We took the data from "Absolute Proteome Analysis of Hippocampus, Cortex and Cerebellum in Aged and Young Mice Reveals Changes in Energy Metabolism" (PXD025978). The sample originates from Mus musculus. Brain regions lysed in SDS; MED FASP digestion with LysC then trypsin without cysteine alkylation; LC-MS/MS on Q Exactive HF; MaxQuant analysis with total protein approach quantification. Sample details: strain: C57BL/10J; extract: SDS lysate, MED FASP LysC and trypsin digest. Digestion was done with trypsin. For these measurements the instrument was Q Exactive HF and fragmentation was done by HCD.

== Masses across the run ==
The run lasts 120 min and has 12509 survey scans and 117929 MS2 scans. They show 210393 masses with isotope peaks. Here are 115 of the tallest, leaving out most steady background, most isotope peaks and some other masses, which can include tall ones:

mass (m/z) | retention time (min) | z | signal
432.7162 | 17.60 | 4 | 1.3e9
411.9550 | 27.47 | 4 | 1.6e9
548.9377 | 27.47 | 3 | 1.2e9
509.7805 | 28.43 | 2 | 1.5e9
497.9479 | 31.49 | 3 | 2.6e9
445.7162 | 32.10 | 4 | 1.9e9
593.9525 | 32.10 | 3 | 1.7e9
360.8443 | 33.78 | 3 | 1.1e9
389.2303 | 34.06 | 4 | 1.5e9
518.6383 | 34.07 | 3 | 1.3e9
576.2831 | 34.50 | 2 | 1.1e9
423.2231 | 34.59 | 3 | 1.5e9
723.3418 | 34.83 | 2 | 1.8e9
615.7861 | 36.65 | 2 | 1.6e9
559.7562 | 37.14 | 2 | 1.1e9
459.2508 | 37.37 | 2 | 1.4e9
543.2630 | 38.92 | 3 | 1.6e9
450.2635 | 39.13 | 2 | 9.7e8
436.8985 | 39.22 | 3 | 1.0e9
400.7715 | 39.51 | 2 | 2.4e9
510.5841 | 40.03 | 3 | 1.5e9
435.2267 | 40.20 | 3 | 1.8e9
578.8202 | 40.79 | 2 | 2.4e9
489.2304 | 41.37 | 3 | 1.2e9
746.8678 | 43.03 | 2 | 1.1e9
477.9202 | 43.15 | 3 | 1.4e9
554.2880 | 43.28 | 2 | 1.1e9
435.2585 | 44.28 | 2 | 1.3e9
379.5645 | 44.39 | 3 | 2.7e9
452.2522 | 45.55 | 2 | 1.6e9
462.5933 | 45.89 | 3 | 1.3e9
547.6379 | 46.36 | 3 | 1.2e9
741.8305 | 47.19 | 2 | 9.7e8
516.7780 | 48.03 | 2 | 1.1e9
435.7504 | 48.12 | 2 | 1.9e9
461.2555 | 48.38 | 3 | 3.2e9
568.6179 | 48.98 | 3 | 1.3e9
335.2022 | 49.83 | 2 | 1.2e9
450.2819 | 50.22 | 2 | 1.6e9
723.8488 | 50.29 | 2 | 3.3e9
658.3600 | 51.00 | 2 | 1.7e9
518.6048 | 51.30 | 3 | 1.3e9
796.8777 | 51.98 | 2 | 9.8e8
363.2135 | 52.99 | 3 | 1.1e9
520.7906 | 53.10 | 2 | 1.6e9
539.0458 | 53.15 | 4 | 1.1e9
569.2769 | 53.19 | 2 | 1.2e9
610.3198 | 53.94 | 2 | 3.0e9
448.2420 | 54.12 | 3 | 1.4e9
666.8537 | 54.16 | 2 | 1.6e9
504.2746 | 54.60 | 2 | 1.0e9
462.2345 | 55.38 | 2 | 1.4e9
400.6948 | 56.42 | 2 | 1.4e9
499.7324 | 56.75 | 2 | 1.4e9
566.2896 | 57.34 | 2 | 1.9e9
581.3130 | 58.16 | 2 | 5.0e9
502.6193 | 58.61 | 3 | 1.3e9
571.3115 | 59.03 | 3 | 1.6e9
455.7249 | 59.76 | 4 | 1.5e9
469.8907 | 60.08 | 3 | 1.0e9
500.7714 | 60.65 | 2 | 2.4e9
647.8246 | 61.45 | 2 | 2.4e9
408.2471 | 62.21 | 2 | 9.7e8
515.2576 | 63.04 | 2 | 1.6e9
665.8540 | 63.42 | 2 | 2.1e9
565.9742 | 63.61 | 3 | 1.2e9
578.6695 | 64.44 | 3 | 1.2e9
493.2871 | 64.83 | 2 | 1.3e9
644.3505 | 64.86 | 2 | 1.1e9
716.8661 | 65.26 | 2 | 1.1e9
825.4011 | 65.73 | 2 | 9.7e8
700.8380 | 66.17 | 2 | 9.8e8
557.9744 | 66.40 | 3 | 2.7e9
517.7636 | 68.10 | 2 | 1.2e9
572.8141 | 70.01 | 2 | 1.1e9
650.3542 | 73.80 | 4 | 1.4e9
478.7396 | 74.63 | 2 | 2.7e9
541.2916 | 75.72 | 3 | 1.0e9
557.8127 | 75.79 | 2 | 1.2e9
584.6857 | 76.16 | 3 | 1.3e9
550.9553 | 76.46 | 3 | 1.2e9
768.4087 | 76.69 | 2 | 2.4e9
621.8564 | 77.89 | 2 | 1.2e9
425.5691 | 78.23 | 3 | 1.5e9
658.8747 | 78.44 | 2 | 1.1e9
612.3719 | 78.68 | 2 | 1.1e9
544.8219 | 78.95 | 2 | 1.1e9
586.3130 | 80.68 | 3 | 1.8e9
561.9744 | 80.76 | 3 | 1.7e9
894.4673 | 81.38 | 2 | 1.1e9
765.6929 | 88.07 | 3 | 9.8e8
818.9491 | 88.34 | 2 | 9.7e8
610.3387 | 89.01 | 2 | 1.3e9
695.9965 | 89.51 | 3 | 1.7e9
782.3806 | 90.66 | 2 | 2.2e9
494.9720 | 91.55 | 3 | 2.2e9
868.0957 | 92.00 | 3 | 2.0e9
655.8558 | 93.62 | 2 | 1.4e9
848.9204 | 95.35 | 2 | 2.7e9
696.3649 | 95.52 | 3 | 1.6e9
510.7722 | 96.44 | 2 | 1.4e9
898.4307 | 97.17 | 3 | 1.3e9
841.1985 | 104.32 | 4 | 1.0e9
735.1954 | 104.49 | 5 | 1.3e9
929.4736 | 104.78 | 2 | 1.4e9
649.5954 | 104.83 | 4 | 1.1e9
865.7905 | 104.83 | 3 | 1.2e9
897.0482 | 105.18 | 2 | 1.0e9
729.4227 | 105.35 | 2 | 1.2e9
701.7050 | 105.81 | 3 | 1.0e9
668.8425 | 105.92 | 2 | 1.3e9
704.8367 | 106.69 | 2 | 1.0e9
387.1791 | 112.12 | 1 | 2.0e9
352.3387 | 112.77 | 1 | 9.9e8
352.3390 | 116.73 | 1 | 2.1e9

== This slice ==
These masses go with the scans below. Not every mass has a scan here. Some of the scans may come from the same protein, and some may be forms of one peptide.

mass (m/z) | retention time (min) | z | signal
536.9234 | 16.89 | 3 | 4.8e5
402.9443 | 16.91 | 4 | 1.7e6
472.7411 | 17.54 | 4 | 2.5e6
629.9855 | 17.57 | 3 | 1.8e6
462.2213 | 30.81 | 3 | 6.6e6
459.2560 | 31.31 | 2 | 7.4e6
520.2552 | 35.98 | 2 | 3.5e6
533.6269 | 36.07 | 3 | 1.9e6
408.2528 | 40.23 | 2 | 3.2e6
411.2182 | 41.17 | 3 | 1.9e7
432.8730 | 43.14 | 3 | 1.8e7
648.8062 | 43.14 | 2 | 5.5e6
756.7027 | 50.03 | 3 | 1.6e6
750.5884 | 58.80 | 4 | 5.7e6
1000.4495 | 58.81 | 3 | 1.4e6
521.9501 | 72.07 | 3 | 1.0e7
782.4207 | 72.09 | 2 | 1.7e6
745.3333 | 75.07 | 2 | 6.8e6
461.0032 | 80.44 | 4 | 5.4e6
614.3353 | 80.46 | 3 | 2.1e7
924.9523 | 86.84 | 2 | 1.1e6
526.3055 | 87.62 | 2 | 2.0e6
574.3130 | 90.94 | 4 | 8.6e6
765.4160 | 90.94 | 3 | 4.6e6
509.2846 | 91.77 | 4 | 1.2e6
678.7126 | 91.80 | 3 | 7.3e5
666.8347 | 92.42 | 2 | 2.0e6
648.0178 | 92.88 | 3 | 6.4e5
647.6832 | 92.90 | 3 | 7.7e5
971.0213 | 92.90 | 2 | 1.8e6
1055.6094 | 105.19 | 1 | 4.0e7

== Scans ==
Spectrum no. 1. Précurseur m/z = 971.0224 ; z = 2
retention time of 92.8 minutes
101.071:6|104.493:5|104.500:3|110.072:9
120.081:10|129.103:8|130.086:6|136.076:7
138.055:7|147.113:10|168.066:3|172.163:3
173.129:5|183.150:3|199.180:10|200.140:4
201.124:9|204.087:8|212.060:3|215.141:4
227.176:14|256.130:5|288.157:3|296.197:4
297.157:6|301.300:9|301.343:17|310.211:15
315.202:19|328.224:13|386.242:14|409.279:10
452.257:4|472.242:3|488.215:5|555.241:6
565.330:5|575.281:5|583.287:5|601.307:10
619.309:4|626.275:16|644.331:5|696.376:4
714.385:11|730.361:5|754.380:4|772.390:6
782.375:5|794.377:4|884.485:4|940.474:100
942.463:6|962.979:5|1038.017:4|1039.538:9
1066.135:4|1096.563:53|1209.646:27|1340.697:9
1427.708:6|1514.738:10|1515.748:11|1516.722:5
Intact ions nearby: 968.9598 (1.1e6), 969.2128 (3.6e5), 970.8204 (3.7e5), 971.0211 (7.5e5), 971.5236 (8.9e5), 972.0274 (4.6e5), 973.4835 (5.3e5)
Peaks accounted for:
Q immonium	101.071
y1-H2O	129.103
y1-NH3	130.086
y1	147.113
a2	199.180
y2-H2O	200.140
y2-NH3	201.124
IT internal	215.141
b2	227.176
TVS internal	288.157
PAQ internal	297.157
b3-H2O	310.211
y3	315.202
b3	328.224
y4	386.242
b4-H2O	409.279
PAQEE internal	555.241
PAQEEA internal	626.275
y6	644.331
b7-H2O	714.385
y7-H2O	754.380
y7	772.390
b9-H2O	884.485
y9	940.474
y10	1039.538
y11	1096.563
y12	1209.646
y13	1340.697
y14	1427.708
y15	1514.738
y15 iso1	1515.748
Sequence: IITVSSMLGVPAQEEAPAK [99%]
Protein: Thiamine-triphosphatase (Thtpa, Q8JZL3)

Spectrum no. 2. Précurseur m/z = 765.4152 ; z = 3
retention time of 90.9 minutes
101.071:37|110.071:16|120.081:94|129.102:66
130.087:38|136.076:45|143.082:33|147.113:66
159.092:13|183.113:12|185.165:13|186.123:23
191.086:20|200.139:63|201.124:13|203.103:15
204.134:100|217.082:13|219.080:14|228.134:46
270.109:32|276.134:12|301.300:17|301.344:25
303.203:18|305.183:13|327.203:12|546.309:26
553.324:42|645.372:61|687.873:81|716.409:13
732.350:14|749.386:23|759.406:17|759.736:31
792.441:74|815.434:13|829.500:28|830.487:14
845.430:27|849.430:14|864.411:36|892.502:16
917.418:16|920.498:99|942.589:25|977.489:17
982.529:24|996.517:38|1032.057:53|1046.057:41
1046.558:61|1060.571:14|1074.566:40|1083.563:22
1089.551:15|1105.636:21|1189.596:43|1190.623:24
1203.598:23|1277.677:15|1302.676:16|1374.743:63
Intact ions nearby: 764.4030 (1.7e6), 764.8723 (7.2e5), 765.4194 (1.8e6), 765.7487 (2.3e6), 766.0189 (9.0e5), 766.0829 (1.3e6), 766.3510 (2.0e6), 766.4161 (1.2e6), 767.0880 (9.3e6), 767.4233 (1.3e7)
Peaks accounted for:
Q immonium	101.071
F immonium	120.081
y1-H2O	129.102
y1-NH3	130.087
Y immonium	136.076
y1	147.113
y2-H2O	186.123
y2	204.134
GAV internal	228.134
PGD internal	270.109
FQ internal	276.134
y3	303.203
b4	546.309
y10^2	553.324
b5	645.372
y13^2	687.873
y7	716.409
precursor-H2O^3	759.406
precursor-NH3^3	759.736
b6	792.441
y8	829.500
a7	892.502
b7	920.498
y9	942.589
b17^2	996.517
b18^2	1046.057
b18^2 iso1	1046.558
b9	1074.566
y10	1105.636
b10	1189.596
y12	1277.677
y13	1374.743
Sequence: LRFEVFQPGDYIIREGAVGK [99%]
Protein: Potassium/sodium hyperpolarization-activated cyclic nucleotide-gated channel 1 (Hcn1, O88704)
Likely also present: TEGCHLYLSEDALDCEIVSAK (3+, m/z 766.02): y3 305.183, y7 749.386, y8 864.411, b8 917.418

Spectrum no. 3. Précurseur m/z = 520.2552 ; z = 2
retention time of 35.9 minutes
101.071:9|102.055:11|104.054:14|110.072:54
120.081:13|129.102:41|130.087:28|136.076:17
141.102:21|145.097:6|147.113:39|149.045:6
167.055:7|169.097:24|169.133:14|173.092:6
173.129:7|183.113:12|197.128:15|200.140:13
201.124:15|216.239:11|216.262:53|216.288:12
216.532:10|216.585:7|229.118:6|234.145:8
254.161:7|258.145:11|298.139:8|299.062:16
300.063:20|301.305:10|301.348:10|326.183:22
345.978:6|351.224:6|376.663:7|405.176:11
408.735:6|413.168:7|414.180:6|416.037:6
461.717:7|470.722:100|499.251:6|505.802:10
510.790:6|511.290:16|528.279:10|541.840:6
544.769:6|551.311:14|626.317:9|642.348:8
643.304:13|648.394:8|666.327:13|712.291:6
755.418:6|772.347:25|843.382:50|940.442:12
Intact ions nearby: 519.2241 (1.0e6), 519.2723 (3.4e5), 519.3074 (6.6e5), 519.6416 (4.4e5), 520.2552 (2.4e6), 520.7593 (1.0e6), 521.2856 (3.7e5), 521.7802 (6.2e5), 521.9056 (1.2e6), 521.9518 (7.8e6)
Peaks accounted for:
E immonium	102.055
H immonium	110.072
a2	169.133
b2	197.128
PAE internal	298.139
y3	326.183
PAED internal	413.168
y9-H2O^2	461.717
y9^2	470.722
y5	528.279
y6	643.304
y7	772.347
y8	843.382
y9	940.442
Sequence: VPAEDTTHGL [99%]
Protein: Dual specificity protein phosphatase 19 (Dusp19, Q8K4T5)

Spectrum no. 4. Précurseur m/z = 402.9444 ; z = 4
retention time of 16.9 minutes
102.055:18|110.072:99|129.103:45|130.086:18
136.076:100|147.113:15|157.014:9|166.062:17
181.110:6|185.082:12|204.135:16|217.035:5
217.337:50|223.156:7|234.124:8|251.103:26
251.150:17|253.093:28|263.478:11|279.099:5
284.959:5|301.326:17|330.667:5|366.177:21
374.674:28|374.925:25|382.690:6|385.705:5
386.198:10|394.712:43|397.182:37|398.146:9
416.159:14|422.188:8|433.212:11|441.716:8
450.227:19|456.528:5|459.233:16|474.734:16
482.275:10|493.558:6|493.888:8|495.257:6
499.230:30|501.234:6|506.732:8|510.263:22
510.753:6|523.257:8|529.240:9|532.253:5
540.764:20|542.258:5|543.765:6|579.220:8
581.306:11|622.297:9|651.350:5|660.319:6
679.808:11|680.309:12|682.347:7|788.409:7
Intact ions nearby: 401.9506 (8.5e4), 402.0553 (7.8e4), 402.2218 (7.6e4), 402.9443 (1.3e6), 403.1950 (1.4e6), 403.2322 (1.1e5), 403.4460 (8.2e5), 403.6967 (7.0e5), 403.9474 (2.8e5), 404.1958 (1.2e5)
Peaks accounted for:
E immonium	102.055
H immonium	110.072
y1-H2O	129.103
y1-NH3	130.086
Y immonium	136.076
y1	147.113
y2	204.135
a2	223.156
DY-CO internal	251.103
b2	251.150
HD internal	253.093
y6^3	263.478
DY internal	279.099
b3	366.177
y11^4	374.674
y11^4 iso1	374.925
y6-NH3^2	386.198
y6^2	394.712
HDY internal	416.159
y7-H2O^2	450.227
y7^2	459.233
y4	495.257
y11^3	499.230
b4	529.240
y8-NH3^2	532.253
y8^2	540.764
HDYY internal	579.220
y9^2	622.297
y5	651.350
y10^2	679.808
y10^2 iso1	680.309
y6	788.409
Sequence: IHDYYEHRYQGK [99%]
Protein: Potassium/sodium hyperpolarization-activated cyclic nucleotide-gated channel 1 (Hcn1, O88704) (or a close relative)

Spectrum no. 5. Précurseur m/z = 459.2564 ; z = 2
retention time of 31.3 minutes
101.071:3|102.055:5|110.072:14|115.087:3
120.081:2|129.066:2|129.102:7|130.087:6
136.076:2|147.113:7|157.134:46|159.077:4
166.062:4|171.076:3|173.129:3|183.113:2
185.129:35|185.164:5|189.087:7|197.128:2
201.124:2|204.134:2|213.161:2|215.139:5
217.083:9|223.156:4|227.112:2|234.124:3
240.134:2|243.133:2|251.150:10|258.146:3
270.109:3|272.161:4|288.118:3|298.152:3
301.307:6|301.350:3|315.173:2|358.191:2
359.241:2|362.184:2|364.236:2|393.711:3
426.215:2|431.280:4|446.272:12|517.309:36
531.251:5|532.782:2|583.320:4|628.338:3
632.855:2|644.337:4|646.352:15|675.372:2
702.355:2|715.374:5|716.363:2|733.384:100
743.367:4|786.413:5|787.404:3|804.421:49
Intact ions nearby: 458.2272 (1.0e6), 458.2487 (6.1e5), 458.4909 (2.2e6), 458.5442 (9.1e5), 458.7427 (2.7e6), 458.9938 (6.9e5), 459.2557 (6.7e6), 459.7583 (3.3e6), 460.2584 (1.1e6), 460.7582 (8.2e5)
Peaks accounted for:
E immonium	102.055
a2	157.134
AS internal	159.077
b2	185.129
SE-CO internal	189.087
SE internal	217.083
ASE-H2O internal	270.109
b3	272.161
ASE internal	288.118
b7^2	358.191
y3	359.241
y8-H2O^2	393.711
y4	446.272
y5	517.309
y6-H2O	628.338
y6	646.352
b7	715.374
y7-NH3	716.363
y7	733.384
y8-H2O	786.413
y8	804.421
Sequence: IASEASRLA [99%]
Protein: Histone H2B type 1-F/J/L (H2bc7, P10853) (or a close relative)

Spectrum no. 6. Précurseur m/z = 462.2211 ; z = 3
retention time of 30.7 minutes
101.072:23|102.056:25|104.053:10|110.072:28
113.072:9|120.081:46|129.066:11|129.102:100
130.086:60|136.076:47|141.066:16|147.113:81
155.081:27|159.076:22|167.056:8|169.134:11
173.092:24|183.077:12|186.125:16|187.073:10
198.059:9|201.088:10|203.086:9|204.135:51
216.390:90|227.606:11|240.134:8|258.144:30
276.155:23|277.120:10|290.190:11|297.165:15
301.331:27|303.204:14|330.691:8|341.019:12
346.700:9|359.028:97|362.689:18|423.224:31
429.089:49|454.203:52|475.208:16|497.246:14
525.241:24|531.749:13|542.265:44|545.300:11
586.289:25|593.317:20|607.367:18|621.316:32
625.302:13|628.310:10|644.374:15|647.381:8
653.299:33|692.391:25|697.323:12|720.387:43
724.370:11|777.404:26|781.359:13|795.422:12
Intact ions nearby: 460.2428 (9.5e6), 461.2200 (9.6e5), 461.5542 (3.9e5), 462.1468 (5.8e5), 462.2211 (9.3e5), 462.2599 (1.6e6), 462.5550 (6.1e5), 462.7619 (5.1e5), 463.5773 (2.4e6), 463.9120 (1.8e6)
Peaks accounted for:
Q immonium	101.072
a1	102.056
F immonium	120.081
y1-H2O	129.102
y1-NH3	130.086
Y immonium	136.076
y1	147.113
a2	173.092
b2-H2O	183.077
b2	201.088
b4-H2O^2	227.606
y2-H2O	258.144
y2	276.155
y3	423.224
b4-H2O	454.203
b5-H2O	525.241
y4	586.289
y10^2	628.310
b6-H2O	653.299
y5-NH3	697.323
b7-H2O	781.359
Sequence: EADRAQQYFEK [98%]
Protein: Formin-binding protein 1 (Fnbp1, Q80TY0)

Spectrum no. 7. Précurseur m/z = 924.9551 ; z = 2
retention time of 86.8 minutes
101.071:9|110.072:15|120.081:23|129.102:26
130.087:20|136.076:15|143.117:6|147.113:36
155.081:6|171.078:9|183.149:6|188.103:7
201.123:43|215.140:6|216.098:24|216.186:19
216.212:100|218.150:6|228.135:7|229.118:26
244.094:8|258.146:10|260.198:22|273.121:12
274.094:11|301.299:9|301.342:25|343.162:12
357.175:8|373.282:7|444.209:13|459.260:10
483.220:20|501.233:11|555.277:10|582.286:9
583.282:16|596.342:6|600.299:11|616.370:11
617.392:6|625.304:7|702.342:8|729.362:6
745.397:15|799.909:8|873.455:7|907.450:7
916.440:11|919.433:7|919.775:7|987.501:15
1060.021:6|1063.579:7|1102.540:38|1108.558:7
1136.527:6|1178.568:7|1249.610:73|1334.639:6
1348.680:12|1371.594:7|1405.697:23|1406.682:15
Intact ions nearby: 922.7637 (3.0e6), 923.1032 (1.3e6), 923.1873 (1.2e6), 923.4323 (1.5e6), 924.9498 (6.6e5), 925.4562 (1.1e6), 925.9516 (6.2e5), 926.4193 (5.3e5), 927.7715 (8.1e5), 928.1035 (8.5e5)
Peaks accounted for:
Q immonium	101.071
F immonium	120.081
y1-H2O	129.102
y1-NH3	130.087
y1	147.113
NT-CO internal	188.103
a2	201.123
NT internal	216.098
LN internal	228.135
b2	229.118
EN internal	244.094
TGV internal	258.146
y2	260.198
NTG internal	273.121
b3	343.162
NEI internal	357.175
y3	373.282
b4	444.209
b5-H2O	483.220
b5	501.233
b6-H2O	582.286
b6-NH3	583.282
b6	600.299
y5	616.370
y10^2	625.304
b7-H2O	729.362
y6	745.397
y7	873.455
precursor-NH3^2	916.440
y8	987.501
y9	1102.540
y10	1249.610
y11	1348.680
y12	1405.697
Sequence: DLNTGVFN(+0.98)NQENEILK [90%]; or DLNTGVFNN(+0.98)QENEILK [5%]
Protein: Potassium/sodium hyperpolarization-activated cyclic nucleotide-gated channel 1 (Hcn1, O88704)

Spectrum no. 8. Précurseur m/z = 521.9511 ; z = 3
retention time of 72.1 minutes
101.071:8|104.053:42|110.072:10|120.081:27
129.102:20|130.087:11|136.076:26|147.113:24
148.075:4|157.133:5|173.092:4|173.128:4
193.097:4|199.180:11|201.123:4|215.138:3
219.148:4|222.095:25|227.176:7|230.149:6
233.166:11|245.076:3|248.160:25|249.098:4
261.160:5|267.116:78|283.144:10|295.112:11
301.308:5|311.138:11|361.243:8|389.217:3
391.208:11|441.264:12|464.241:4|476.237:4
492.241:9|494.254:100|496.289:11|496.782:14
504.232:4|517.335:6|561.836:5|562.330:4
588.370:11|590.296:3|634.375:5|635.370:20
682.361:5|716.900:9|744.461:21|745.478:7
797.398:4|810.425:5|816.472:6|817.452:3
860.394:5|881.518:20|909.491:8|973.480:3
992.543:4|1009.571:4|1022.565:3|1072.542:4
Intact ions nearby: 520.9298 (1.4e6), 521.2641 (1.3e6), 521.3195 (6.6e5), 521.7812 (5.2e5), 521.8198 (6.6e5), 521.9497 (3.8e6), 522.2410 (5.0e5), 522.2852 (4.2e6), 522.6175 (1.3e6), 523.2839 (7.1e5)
Peaks accounted for:
Q immonium	101.071
M immonium	104.053
H immonium	110.072
F immonium	120.081
y1-H2O	129.102
y1-NH3	130.087
Y immonium	136.076
y1	147.113
IT internal	215.138
y2-H2O	230.149
FI-CO internal	233.166
y2	248.160
FI internal	261.160
a2	267.116
YF-CO internal	283.144
b2	295.112
YF internal	311.138
y3	361.243
FIQ internal	389.217
y9^2	441.264
y10-H2O^2	496.289
y10-NH3^2	496.782
y5	517.335
y11^2	561.836
y6	588.370
y12^2	635.370
y13^2	716.900
y8	744.461
y9	881.518
y10-NH3	992.543
y10	1009.571
Sequence: MYFIQHGVAGVITK [99%]
Protein: Potassium/sodium hyperpolarization-activated cyclic nucleotide-gated channel 1 (Hcn1, O88704)

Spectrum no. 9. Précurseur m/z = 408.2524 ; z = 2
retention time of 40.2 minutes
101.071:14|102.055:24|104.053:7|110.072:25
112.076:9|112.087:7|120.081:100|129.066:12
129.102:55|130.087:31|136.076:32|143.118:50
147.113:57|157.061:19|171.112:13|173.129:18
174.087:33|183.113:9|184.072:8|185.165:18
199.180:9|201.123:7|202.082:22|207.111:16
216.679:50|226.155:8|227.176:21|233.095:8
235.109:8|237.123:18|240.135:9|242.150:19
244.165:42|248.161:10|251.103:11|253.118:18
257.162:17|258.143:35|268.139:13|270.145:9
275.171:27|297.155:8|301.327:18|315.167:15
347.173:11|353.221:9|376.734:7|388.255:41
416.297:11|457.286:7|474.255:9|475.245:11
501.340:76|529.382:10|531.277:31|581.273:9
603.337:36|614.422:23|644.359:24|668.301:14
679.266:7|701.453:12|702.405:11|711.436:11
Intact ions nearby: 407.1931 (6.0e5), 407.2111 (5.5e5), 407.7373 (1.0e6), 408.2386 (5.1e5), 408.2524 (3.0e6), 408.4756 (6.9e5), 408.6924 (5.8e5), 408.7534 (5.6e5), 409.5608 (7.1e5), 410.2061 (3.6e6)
Peaks accounted for:
Q immonium	101.071
y1-H2O	129.102
y1-NH3	130.087
y1	147.113
a2	174.087
b2-H2O	184.072
b2	202.082
y2-H2O	257.162
y2-NH3	258.143
y2	275.171
b3-H2O	297.155
b3	315.167
y3	388.255
y4	501.340
y5	614.422
y6	701.453
Sequence: NSILLQK [99%]
Protein: Potassium/sodium hyperpolarization-activated cyclic nucleotide-gated channel 1 (Hcn1, O88704)

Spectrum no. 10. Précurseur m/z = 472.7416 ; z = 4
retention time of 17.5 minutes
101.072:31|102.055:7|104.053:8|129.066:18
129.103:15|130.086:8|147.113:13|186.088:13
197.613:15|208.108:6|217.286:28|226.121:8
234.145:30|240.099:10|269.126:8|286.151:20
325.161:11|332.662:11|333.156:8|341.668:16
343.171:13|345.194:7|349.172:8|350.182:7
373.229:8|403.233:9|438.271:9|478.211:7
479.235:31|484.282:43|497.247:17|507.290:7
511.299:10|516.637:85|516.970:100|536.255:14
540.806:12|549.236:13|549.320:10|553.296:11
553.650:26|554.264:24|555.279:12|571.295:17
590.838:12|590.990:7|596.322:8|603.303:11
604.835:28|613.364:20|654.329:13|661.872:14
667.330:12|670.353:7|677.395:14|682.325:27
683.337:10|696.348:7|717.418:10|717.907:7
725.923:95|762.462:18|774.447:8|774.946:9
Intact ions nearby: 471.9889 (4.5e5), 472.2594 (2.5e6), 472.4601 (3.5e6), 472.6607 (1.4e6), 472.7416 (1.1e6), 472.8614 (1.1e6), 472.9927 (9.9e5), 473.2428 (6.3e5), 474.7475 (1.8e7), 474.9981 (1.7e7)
Peaks accounted for:
Q immonium	101.072
E immonium	102.055
M immonium	104.053
y1-H2O	129.103
y1-NH3	130.086
y1	147.113
y2	234.145
y3	349.172
y4	478.211
b9^2	540.806
b10-NH3^2	596.322
y10^2	603.303
b10^2	604.835
y11^2	667.330
b11^2	670.353
Sequence: ARQQAQIRQQMAEDSK [99%]
Protein: Formin-binding protein 1 (Fnbp1, Q80TY0)

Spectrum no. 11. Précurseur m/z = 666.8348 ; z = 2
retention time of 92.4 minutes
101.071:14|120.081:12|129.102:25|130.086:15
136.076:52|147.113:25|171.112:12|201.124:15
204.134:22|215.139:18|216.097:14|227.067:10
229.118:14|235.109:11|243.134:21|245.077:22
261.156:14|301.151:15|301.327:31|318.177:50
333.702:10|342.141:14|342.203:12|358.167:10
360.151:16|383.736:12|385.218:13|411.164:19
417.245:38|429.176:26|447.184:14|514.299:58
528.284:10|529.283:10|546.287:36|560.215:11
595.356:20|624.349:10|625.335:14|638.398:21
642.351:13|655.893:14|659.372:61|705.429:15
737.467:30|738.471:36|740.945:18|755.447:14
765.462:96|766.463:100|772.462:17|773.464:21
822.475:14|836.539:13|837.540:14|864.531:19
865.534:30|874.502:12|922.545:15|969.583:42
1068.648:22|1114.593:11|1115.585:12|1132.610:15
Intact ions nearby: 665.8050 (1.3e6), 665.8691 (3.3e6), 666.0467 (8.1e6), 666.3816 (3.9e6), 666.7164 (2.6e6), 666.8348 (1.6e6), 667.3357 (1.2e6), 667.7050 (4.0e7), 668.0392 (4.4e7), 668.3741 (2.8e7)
Peaks accounted for:
Q immonium	101.071
F immonium	120.081
y1-H2O	129.102
y1-NH3	130.086
y1	147.113
y2	261.156
b3-H2O	342.141
b3	360.151
y4	417.245
b4-H2O	429.176
b4	447.184
y5	514.299
b5-H2O	560.215
y6-NH3	625.335
y6	642.351
y7	755.447
Sequence: (-17.03)-QFTSMLQPGVNK [95%]
Protein: Potassium/sodium hyperpolarization-activated cyclic nucleotide-gated channel 1 (Hcn1, O88704)
Likely also present: DRLPLAVVGSNTIIEVNGK (3+, m/z 665.71): y2 204.134, y3 318.177, b3 385.218, y5 546.287, b5 595.356, y6 659.372, b7 765.462, b8 864.531

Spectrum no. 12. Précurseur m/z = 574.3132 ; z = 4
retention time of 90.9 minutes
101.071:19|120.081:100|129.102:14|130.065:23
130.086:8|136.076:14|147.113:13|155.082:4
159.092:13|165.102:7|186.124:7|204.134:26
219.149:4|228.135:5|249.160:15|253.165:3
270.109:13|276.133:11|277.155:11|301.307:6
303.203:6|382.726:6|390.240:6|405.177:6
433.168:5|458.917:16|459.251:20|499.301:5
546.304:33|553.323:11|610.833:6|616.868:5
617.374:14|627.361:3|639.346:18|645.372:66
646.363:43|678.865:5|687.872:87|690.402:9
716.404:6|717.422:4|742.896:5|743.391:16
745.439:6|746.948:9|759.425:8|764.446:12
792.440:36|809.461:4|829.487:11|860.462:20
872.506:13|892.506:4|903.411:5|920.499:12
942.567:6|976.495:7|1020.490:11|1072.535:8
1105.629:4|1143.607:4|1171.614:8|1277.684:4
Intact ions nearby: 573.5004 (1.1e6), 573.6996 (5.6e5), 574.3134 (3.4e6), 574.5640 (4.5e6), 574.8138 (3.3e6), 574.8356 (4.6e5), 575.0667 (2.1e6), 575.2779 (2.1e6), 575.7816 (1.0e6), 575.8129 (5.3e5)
The same neutral mass as scan 2, at another charge and at about the same time. The peaks in common include that scan's y3, y7, y8, y9, y10, y10^2, y12 and y13^2.
Peaks accounted for:
Q immonium	101.071
F immonium	120.081
y1-H2O	129.102
y1-NH3	130.086
Y immonium	136.076
y1	147.113
PG internal	155.082
y2-H2O	186.124
y2	204.134
GAV internal	228.135
YI-CO internal	249.160
b2-NH3	253.165
PGD internal	270.109
FQ internal	276.133
YI internal	277.155
y3	303.203
YII internal	390.240
y13^3	458.917
y13^3 iso1	459.251
b4	546.304
y10^2	553.323
y11^2	610.833
a5	617.374
b5-H2O	627.361
y12^2	639.346
b5	645.372
y13-H2O^2	678.865
y13^2	687.872
y7	716.404
y14-H2O^2	742.896
y14-NH3^2	743.391
a6	764.446
b6	792.440
y8	829.487
a7	892.506
b7	920.499
y9	942.567
y10	1105.629
y12	1277.684
Sequence: LRFEVFQPGDYIIREGAVGK [99%]
Protein: Potassium/sodium hyperpolarization-activated cyclic nucleotide-gated channel 1 (Hcn1, O88704)

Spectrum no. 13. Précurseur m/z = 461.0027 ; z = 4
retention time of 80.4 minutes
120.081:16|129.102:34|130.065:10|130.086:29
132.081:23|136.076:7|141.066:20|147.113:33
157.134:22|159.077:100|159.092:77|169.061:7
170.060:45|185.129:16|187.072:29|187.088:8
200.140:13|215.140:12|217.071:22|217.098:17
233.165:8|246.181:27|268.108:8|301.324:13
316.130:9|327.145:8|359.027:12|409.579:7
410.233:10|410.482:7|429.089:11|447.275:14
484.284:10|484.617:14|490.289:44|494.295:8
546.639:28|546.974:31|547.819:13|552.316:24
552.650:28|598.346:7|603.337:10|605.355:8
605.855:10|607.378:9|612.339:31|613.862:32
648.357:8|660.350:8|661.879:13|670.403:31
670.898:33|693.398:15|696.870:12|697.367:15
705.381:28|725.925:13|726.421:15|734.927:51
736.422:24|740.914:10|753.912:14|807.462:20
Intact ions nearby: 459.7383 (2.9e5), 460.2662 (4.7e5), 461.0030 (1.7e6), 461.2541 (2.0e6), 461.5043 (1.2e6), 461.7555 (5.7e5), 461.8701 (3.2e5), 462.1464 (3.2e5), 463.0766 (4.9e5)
Peaks accounted for:
y1-H2O	129.102
y1-NH3	130.086
y1	147.113
a2	159.077
W immonium	159.092
b2-H2O	169.061
b2	187.072
y2	246.181
WE internal	316.130
y10^3	409.579
y11^3	447.275
y12^3	490.289
y13^3	552.316
y13^3 iso1	552.650
y10-NH3^2	605.355
y10-NH3^2 iso1	605.855
y10^2	613.862
y11^2	670.403
y12-H2O^2	725.925
y12-NH3^2	726.421
y12^2	734.927
Sequence: DAWEIPRESLRLEVK [90%]
Protein: Proto-oncogene tyrosine-protein kinase Src (Src, P05480) (or a close relative)

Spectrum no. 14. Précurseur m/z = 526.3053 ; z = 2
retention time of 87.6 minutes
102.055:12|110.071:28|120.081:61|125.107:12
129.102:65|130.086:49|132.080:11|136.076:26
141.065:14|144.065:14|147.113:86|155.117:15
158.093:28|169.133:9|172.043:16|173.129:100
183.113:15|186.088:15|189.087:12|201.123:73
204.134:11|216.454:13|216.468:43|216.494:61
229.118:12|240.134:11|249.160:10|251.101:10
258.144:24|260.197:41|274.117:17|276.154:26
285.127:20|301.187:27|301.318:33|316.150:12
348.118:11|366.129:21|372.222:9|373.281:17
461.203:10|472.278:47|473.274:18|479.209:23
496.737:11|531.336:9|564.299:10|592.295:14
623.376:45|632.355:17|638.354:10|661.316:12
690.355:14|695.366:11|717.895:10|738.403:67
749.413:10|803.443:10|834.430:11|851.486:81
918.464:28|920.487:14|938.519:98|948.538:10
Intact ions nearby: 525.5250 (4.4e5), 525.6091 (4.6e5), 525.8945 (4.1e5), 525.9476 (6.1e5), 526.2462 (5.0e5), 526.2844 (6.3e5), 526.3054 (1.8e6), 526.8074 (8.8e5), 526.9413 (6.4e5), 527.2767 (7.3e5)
Peaks accounted for:
y1-H2O	129.102
y1-NH3	130.086
Y immonium	136.076
y1	147.113
a2	173.129
b2-H2O	183.113
b2	201.123
LD internal	229.118
SY internal	251.101
y2	260.197
SLD internal	316.150
DSY-H2O internal	348.118
DSY internal	366.129
y3	373.281
y5	623.376
b6-H2O	661.316
y6	738.403
y7	851.486
y8	938.519
Sequence: LSLDSYLLK [99%]
Protein: Guanine nucleotide exchange factor DBS (Mcf2l, Q64096)

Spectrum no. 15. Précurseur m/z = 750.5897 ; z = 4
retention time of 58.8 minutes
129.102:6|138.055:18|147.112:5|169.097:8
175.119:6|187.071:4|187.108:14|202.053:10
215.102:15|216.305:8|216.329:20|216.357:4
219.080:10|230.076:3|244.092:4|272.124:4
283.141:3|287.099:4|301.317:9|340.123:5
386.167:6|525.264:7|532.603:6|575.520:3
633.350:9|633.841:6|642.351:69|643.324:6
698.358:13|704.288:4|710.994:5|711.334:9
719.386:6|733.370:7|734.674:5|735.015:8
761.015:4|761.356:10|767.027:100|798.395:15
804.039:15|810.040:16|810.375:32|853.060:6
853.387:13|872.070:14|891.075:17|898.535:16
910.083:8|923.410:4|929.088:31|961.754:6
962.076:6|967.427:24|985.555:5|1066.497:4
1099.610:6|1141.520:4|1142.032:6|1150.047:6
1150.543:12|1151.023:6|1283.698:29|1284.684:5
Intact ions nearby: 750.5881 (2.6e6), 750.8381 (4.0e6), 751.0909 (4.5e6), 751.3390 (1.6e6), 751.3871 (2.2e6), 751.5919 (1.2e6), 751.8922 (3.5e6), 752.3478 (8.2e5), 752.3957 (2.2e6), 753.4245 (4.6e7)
Peaks accounted for:
PA internal	169.097
y1	175.119
GE internal	187.071
a2	187.108
b2	215.102
DGG internal	230.076
GGE internal	244.092
b3	272.124
DGGG internal	287.099
b5	386.167
y13^3	532.603
y11^2	698.358
y18^3	710.994
y18^3 iso1	711.334
y19^3	734.674
y19^3 iso1	735.015
y20^3	767.027
y13^2	798.395
y21^3	810.040
y21^3 iso1	810.375
y22^3	853.060
y23^3	872.070
y24^3	891.075
y25^3	910.083
y26^3	929.088
y27^3	967.427
y20-NH3^2	1141.520
y20^2	1150.047
y20^2 iso1	1150.543
Sequence: VDGGGGEEPAGSFEDAEGPRRQYGFMQR [90%]
Protein: Potassium/sodium hyperpolarization-activated cyclic nucleotide-gated channel 1 (Hcn1, O88704)

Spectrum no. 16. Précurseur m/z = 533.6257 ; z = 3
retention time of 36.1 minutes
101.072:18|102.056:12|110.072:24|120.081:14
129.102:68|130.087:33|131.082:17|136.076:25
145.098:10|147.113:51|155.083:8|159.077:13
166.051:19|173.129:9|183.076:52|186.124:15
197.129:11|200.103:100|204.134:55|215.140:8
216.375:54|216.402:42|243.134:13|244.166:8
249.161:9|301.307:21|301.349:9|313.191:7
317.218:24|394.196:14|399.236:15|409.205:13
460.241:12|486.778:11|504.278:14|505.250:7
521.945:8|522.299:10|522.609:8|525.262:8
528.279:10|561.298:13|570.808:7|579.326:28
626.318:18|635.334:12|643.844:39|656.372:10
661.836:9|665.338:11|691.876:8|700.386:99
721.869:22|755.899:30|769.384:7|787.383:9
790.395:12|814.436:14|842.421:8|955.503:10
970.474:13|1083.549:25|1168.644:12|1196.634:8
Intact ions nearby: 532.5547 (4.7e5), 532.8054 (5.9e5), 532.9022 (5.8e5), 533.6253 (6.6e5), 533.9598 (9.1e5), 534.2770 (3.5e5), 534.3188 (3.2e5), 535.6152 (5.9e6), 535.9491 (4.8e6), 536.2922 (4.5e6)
Peaks accounted for:
Q immonium	101.072
E immonium	102.056
y1-H2O	129.102
y1-NH3	130.087
AS-CO internal	131.082
y1	147.113
AS internal	159.077
b2-NH3	183.076
y2-H2O	186.124
b2	200.103
y2	204.134
LE-CO internal	215.140
LE internal	243.134
b3	313.191
y3	317.218
y9^2	486.778
y10^2	522.299
y11-NH3^2	570.808
y11^2	579.326
y12-NH3^2	635.334
y12^2	643.844
y13-NH3^2	691.876
y13^2	700.386
y14-NH3^2	755.899
b10	1083.549
Sequence: AQLENASRVNAQIGK [99%]
Protein: Erythrocyte membrane protein band 4.1 like 4b (Epb41l4b, A2ALK6)

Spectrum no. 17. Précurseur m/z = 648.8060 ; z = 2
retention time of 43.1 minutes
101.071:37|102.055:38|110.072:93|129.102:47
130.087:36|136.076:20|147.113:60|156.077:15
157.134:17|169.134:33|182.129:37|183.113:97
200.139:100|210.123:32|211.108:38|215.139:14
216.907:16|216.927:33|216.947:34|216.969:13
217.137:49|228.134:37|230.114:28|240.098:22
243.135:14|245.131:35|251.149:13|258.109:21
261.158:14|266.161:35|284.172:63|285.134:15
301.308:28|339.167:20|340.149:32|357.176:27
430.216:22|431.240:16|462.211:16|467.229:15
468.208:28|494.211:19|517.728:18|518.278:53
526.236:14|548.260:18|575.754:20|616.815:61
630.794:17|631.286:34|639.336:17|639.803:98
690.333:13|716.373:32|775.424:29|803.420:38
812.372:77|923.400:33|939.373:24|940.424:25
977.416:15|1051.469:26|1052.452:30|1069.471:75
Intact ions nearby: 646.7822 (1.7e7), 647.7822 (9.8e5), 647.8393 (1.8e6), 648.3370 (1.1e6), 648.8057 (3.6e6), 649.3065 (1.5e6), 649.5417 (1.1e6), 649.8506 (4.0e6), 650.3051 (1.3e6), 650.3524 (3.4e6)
Peaks accounted for:
a1	101.071
E immonium	102.055
H immonium	110.072
y1-H2O	129.102
y1-NH3	130.087
Y immonium	136.076
y1	147.113
a2	200.139
b2-H2O	210.123
b2-NH3	211.108
b2	228.134
EQ-CO internal	230.114
EQ-H2O internal	240.098
EQ internal	258.109
y2-H2O	266.161
y2	284.172
FH internal	285.134
b3-H2O	339.167
b3-NH3	340.149
b3	357.176
y3	431.240
y7-NH3^2	462.211
b4-H2O	467.229
b4-NH3	468.208
y4	518.278
y8-H2O^2	526.236
b9^2	575.754
precursor-H2O^2	639.803
y6	812.372
y7-NH3	923.400
y7	940.424
y8-H2O	1051.469
y8-NH3	1052.452
y8	1069.471
Sequence: QVEQYMSFHK [99%]
Protein: Potassium/sodium hyperpolarization-activated cyclic nucleotide-gated channel 1 (Hcn1, O88704) (or a close relative)

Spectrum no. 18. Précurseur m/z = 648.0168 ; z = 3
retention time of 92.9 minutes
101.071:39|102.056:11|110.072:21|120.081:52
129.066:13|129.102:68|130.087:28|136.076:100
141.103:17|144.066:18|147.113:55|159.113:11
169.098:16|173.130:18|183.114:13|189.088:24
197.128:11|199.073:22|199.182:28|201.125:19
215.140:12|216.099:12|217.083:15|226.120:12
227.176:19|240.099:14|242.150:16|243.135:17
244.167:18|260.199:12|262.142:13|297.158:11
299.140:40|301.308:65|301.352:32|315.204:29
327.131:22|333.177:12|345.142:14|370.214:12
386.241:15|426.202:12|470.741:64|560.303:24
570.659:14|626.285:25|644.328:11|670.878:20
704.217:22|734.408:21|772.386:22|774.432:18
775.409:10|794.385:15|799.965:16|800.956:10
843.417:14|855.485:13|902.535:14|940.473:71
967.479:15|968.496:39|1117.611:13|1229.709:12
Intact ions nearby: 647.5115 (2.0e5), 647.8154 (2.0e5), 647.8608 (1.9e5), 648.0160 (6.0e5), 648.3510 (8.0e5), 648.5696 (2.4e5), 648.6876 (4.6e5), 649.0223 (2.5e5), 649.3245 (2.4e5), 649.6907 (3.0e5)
Peaks accounted for:
Q immonium	101.071
E immonium	102.056
y1-H2O	129.102
y1-NH3	130.087
y1	147.113
a2	199.182
y2-NH3	201.125
b2	227.176
PAQ internal	297.158
y3	315.204
y4	386.241
PAQE internal	426.202
y9^2	470.741
y6	644.328
y7	772.386
y8	843.417
y9	940.473
Sequence: IITVSSMLGVPAQEEAPAK picked at isotope +1 [90%]
Protein: Thiamine-triphosphatase (Thtpa, Q8JZL3)

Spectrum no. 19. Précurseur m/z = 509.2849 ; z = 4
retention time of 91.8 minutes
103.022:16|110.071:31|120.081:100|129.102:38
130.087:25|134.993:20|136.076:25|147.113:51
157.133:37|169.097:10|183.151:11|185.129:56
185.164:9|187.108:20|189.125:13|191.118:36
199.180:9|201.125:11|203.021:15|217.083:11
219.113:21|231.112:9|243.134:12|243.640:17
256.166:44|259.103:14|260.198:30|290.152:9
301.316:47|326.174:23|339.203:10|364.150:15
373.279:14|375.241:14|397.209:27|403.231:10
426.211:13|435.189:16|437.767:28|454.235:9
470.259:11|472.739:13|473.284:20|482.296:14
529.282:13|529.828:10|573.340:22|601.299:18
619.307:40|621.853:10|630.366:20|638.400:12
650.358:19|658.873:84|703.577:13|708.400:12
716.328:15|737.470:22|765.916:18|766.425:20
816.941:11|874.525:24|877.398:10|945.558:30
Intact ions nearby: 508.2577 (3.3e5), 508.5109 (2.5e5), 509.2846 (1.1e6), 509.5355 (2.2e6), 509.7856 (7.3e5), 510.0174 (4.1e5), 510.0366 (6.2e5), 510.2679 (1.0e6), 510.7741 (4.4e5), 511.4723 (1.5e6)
Peaks accounted for:
H immonium	110.071
F immonium	120.081
y1-H2O	129.102
y1-NH3	130.087
y1	147.113
a2	157.133
b2	185.129
AF-CO internal	191.118
SL internal	201.125
TD internal	217.083
AF internal	219.113
b3	256.166
GNS internal	259.103
y2	260.198
AAF internal	290.152
FTD internal	364.150
y3	373.279
a4	375.241
b4	403.231
AFTD internal	435.189
y7^2	437.767
y8^2	473.284
y9^2	529.828
y10^2	573.340
b6-H2O	601.299
b6	619.307
y11-NH3^2	621.853
y11^2	630.366
y5	638.400
y12-NH3^2	650.358
y12^2	658.873
y13^2	708.400
y6	737.470
y14^2	765.916
y7	874.525
y8	945.558
Sequence: IAAFTDVGNSLAHVQHLLK [99%]
Protein: Guanine nucleotide exchange factor DBS (Mcf2l, Q64096)

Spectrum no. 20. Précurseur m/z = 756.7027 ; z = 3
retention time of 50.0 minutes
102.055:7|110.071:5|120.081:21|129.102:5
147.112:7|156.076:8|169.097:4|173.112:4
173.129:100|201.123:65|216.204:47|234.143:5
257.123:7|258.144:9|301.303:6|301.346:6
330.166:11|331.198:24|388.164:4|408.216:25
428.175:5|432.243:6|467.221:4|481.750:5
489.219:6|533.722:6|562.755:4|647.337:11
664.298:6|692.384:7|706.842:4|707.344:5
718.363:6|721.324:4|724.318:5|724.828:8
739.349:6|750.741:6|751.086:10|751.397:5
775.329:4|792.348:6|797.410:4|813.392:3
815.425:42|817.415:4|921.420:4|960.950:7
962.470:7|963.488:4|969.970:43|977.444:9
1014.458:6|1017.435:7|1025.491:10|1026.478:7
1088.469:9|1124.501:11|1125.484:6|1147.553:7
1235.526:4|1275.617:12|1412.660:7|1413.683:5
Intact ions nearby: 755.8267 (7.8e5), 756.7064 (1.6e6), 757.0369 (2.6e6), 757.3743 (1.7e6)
Peaks accounted for:
E immonium	102.055
H immonium	110.071
F immonium	120.081
y1-H2O	129.102
y1	147.112
PA internal	169.097
a2	173.129
b2	201.123
y2	234.143
AGGA internal	257.123
b3	330.166
y3	331.198
y8^2	408.216
PSEN internal	428.175
y4	432.243
y9^2	481.750
y6	647.337
PSENVH internal	664.298
y15^2	706.842
y15^2 iso1	707.344
y7	718.363
y8-H2O	797.410
y17^2	813.392
y8	815.425
b20-NH3^2	960.950
y20^2	969.970
y21-H2O^2	1025.491
y12	1147.553
y14	1275.617
Sequence: SLEPSENVHGAGGAFPASQTPSK [99%]
Protein: Proto-oncogene tyrosine-protein kinase Src (Src, P05480)

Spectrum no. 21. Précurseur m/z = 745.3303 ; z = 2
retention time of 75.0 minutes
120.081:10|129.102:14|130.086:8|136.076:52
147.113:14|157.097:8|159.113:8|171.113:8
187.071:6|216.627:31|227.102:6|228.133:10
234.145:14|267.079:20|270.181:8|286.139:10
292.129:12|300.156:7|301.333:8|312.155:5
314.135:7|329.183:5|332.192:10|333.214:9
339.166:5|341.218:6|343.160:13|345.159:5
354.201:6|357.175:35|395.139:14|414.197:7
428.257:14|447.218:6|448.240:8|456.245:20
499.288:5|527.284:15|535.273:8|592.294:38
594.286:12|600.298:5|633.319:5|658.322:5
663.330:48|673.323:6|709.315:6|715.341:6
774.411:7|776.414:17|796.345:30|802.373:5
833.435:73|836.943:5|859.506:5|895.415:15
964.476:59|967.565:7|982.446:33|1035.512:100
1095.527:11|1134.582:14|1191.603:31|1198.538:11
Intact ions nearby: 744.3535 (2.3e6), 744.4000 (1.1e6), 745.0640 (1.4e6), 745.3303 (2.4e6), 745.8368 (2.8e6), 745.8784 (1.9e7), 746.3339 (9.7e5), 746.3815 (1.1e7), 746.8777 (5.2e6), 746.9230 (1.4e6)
Peaks accounted for:
F immonium	120.081
y1-H2O	129.102
y1-NH3	130.086
Y immonium	136.076
y1	147.113
b3	292.129
y3	332.192
b4	395.139
y4	447.218
y5	594.286
y6	709.315
y7	796.345
y8	895.415
y9	982.446
y10	1095.527
y11	1198.538
Sequence: GAYCLSVSDFDNAK [90%]
Protein: Proto-oncogene tyrosine-protein kinase Src (Src, P05480)
Likely also present: ADIGVAMGIAGSDVSK (2+, m/z 745.88): b2 187.071, y2 234.145, b3 300.156, y3 333.214, b4 357.175, y4 448.240, b5 456.245, b6 527.284, y5 535.273, y6 592.294, b7 658.322, y7 663.330, b8 715.341, y8 776.414, y9 833.435, y10 964.476, y11 1035.512, y12 1134.582, y13 1191.603

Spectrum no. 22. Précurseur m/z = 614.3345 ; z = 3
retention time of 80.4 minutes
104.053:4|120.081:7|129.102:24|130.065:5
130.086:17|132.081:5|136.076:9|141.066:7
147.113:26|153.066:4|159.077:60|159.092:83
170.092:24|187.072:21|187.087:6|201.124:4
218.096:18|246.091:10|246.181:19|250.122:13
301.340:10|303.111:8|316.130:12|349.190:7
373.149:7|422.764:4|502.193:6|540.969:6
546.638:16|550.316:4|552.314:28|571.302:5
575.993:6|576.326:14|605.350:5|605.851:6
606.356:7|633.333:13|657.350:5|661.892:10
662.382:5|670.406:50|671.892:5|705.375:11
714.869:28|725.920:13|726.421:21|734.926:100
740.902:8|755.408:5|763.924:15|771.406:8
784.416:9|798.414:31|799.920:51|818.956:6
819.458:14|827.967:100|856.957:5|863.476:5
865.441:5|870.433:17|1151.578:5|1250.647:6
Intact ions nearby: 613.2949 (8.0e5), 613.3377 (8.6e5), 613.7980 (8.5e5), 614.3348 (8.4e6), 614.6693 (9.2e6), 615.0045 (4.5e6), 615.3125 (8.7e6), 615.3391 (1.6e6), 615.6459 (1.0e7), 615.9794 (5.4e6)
The same neutral mass as scan 13, in a different charge state and at about the same time. Shared peaks include that scan's b2, y1, y2, y11^2, y12^2 and y13^3.
Peaks accounted for:
y1-H2O	129.102
y1-NH3	130.086
y1	147.113
a2	159.077
W immonium	159.092
b2	187.072
SL internal	201.124
y2	246.181
WE internal	316.130
b3	373.149
y7^2	422.764
b4	502.193
y13^3	552.314
y14^3	575.993
y10-NH3^2	605.350
y10-NH3^2 iso1	605.851
y10-NH3^2 iso2	606.356
y11-NH3^2	661.892
y11^2	670.406
y12-H2O^2	725.920
y12-NH3^2	726.421
y12^2	734.926
b13^2	798.414
y13-H2O^2	818.956
y13-NH3^2	819.458
y13^2	827.967
Sequence: DAWEIPRESLRLEVK [99%]
Protein: Proto-oncogene tyrosine-protein kinase Src (Src, P05480) (or a close relative)

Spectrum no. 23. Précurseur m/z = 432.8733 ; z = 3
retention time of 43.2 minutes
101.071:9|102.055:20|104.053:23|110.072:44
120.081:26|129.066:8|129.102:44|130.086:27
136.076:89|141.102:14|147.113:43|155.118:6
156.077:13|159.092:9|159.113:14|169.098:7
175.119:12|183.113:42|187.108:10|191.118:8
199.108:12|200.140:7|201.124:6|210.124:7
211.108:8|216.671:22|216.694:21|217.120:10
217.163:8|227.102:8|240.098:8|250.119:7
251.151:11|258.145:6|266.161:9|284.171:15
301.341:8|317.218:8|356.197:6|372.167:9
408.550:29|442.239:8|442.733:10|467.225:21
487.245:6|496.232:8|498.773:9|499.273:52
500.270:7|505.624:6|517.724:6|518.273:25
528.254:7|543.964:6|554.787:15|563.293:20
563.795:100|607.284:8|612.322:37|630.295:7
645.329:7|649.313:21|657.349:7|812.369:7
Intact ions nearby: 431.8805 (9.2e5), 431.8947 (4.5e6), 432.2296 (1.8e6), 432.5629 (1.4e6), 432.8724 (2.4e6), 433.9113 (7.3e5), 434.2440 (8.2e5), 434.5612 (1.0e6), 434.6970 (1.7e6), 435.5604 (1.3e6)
The same neutral mass as scan 17, at another charge and at about the same time. Recurring here: scan 17's y1, y2, y4 and y6.
Peaks accounted for:
a1	101.071
E immonium	102.055
M immonium	104.053
H immonium	110.072
F immonium	120.081
y1-H2O	129.102
y1-NH3	130.086
Y immonium	136.076
y1	147.113
a2	200.140
b2-H2O	210.124
b2-NH3	211.108
y2-H2O	266.161
y2	284.171
SFH internal	372.167
b4-H2O	467.225
y4	518.273
b5-H2O	630.295
y5	649.313
y6	812.369
Sequence: QVEQYMSFHK [99%]
Protein: Potassium/sodium hyperpolarization-activated cyclic nucleotide-gated channel 1 (Hcn1, O88704) (or a close relative)

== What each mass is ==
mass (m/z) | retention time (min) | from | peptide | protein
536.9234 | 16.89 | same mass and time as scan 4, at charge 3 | IHDYYEHRYQGK | Hcn1 (or a close relative)
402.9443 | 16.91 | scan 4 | IHDYYEHRYQGK | Hcn1 (or a close relative)
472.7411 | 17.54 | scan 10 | ARQQAQIRQQMAEDSK | Fnbp1
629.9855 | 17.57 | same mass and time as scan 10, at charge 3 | ARQQAQIRQQMAEDSK | Fnbp1
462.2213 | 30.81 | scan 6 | EADRAQQYFEK | Fnbp1
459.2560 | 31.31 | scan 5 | IASEASRLA | H2bc7 (or a close relative)
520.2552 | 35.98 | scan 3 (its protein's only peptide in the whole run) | VPAEDTTHGL | Dusp19 (rests on one peptide)
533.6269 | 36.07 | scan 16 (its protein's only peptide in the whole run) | AQLENASRVNAQIGK | Epb41l4b (rests on one peptide)
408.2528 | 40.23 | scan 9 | NSILLQK | Hcn1
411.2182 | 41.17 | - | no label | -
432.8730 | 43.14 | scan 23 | QVEQYMSFHK | Hcn1 (or a close relative)
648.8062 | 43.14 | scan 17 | QVEQYMSFHK | Hcn1 (or a close relative)
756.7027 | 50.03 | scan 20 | SLEPSENVHGAGGAFPASQTPSK | Src
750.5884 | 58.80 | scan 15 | VDGGGGEEPAGSFEDAEGPRRQYGFMQR | Hcn1
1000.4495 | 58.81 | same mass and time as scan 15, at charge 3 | VDGGGGEEPAGSFEDAEGPRRQYGFMQR | Hcn1
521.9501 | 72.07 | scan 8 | MYFIQHGVAGVITK | Hcn1
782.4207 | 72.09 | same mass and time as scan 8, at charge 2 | MYFIQHGVAGVITK | Hcn1
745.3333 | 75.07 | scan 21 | GAYCLSVSDFDNAK | Src
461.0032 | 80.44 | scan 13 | DAWEIPRESLRLEVK | Src (or a close relative)
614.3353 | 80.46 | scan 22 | DAWEIPRESLRLEVK | Src (or a close relative)
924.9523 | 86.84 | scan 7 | DLNTGVFN(+0.98)NQENEILK (site uncertain) | Hcn1
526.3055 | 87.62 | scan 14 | LSLDSYLLK | Mcf2l
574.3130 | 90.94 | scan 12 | LRFEVFQPGDYIIREGAVGK | Hcn1
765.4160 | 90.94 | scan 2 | LRFEVFQPGDYIIREGAVGK | Hcn1
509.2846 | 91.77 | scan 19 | IAAFTDVGNSLAHVQHLLK | Mcf2l
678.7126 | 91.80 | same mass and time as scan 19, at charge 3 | IAAFTDVGNSLAHVQHLLK | Mcf2l
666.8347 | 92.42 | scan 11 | (-17.03)-QFTSMLQPGVNK | Hcn1
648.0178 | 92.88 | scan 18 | IITVSSMLGVPAQEEAPAK picked at isotope +1 | Thtpa
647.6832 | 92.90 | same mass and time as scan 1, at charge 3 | IITVSSMLGVPAQEEAPAK | Thtpa
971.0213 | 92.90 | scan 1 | IITVSSMLGVPAQEEAPAK | Thtpa
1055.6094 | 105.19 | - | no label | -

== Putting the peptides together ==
- Scans 2, 4, 7, 8, 9, 11, 12, 15, 17 and 23: 8 peptides of Potassium/sodium hyperpolarization-activated cyclic nucleotide-gated channel 1 (Hcn1, O88704). These scans cover residues 58-97, 402-411, 420-431, 480-499, 501-514, 587-593 and 597-612 of its 910 residues. 2 of the peptides could also come from a close relative.
- Scans 6 and 10: 2 peptides of Formin-binding protein 1 (Fnbp1, Q80TY0). These scans cover residues 147-157 and 172-187 of its 616 residues.
- Scans 13, 20, 21 and 22: 3 peptides of Proto-oncogene tyrosine-protein kinase Src (Src, P05480). These scans cover residues 17-39, 184-197 and 260-274 of its 535 residues. 1 of the peptides could also come from a close relative.
- Scans 14 and 19: 2 peptides of Guanine nucleotide exchange factor DBS (Mcf2l, Q64096). These scans cover residues 374-392 and 759-767 of its 1149 residues.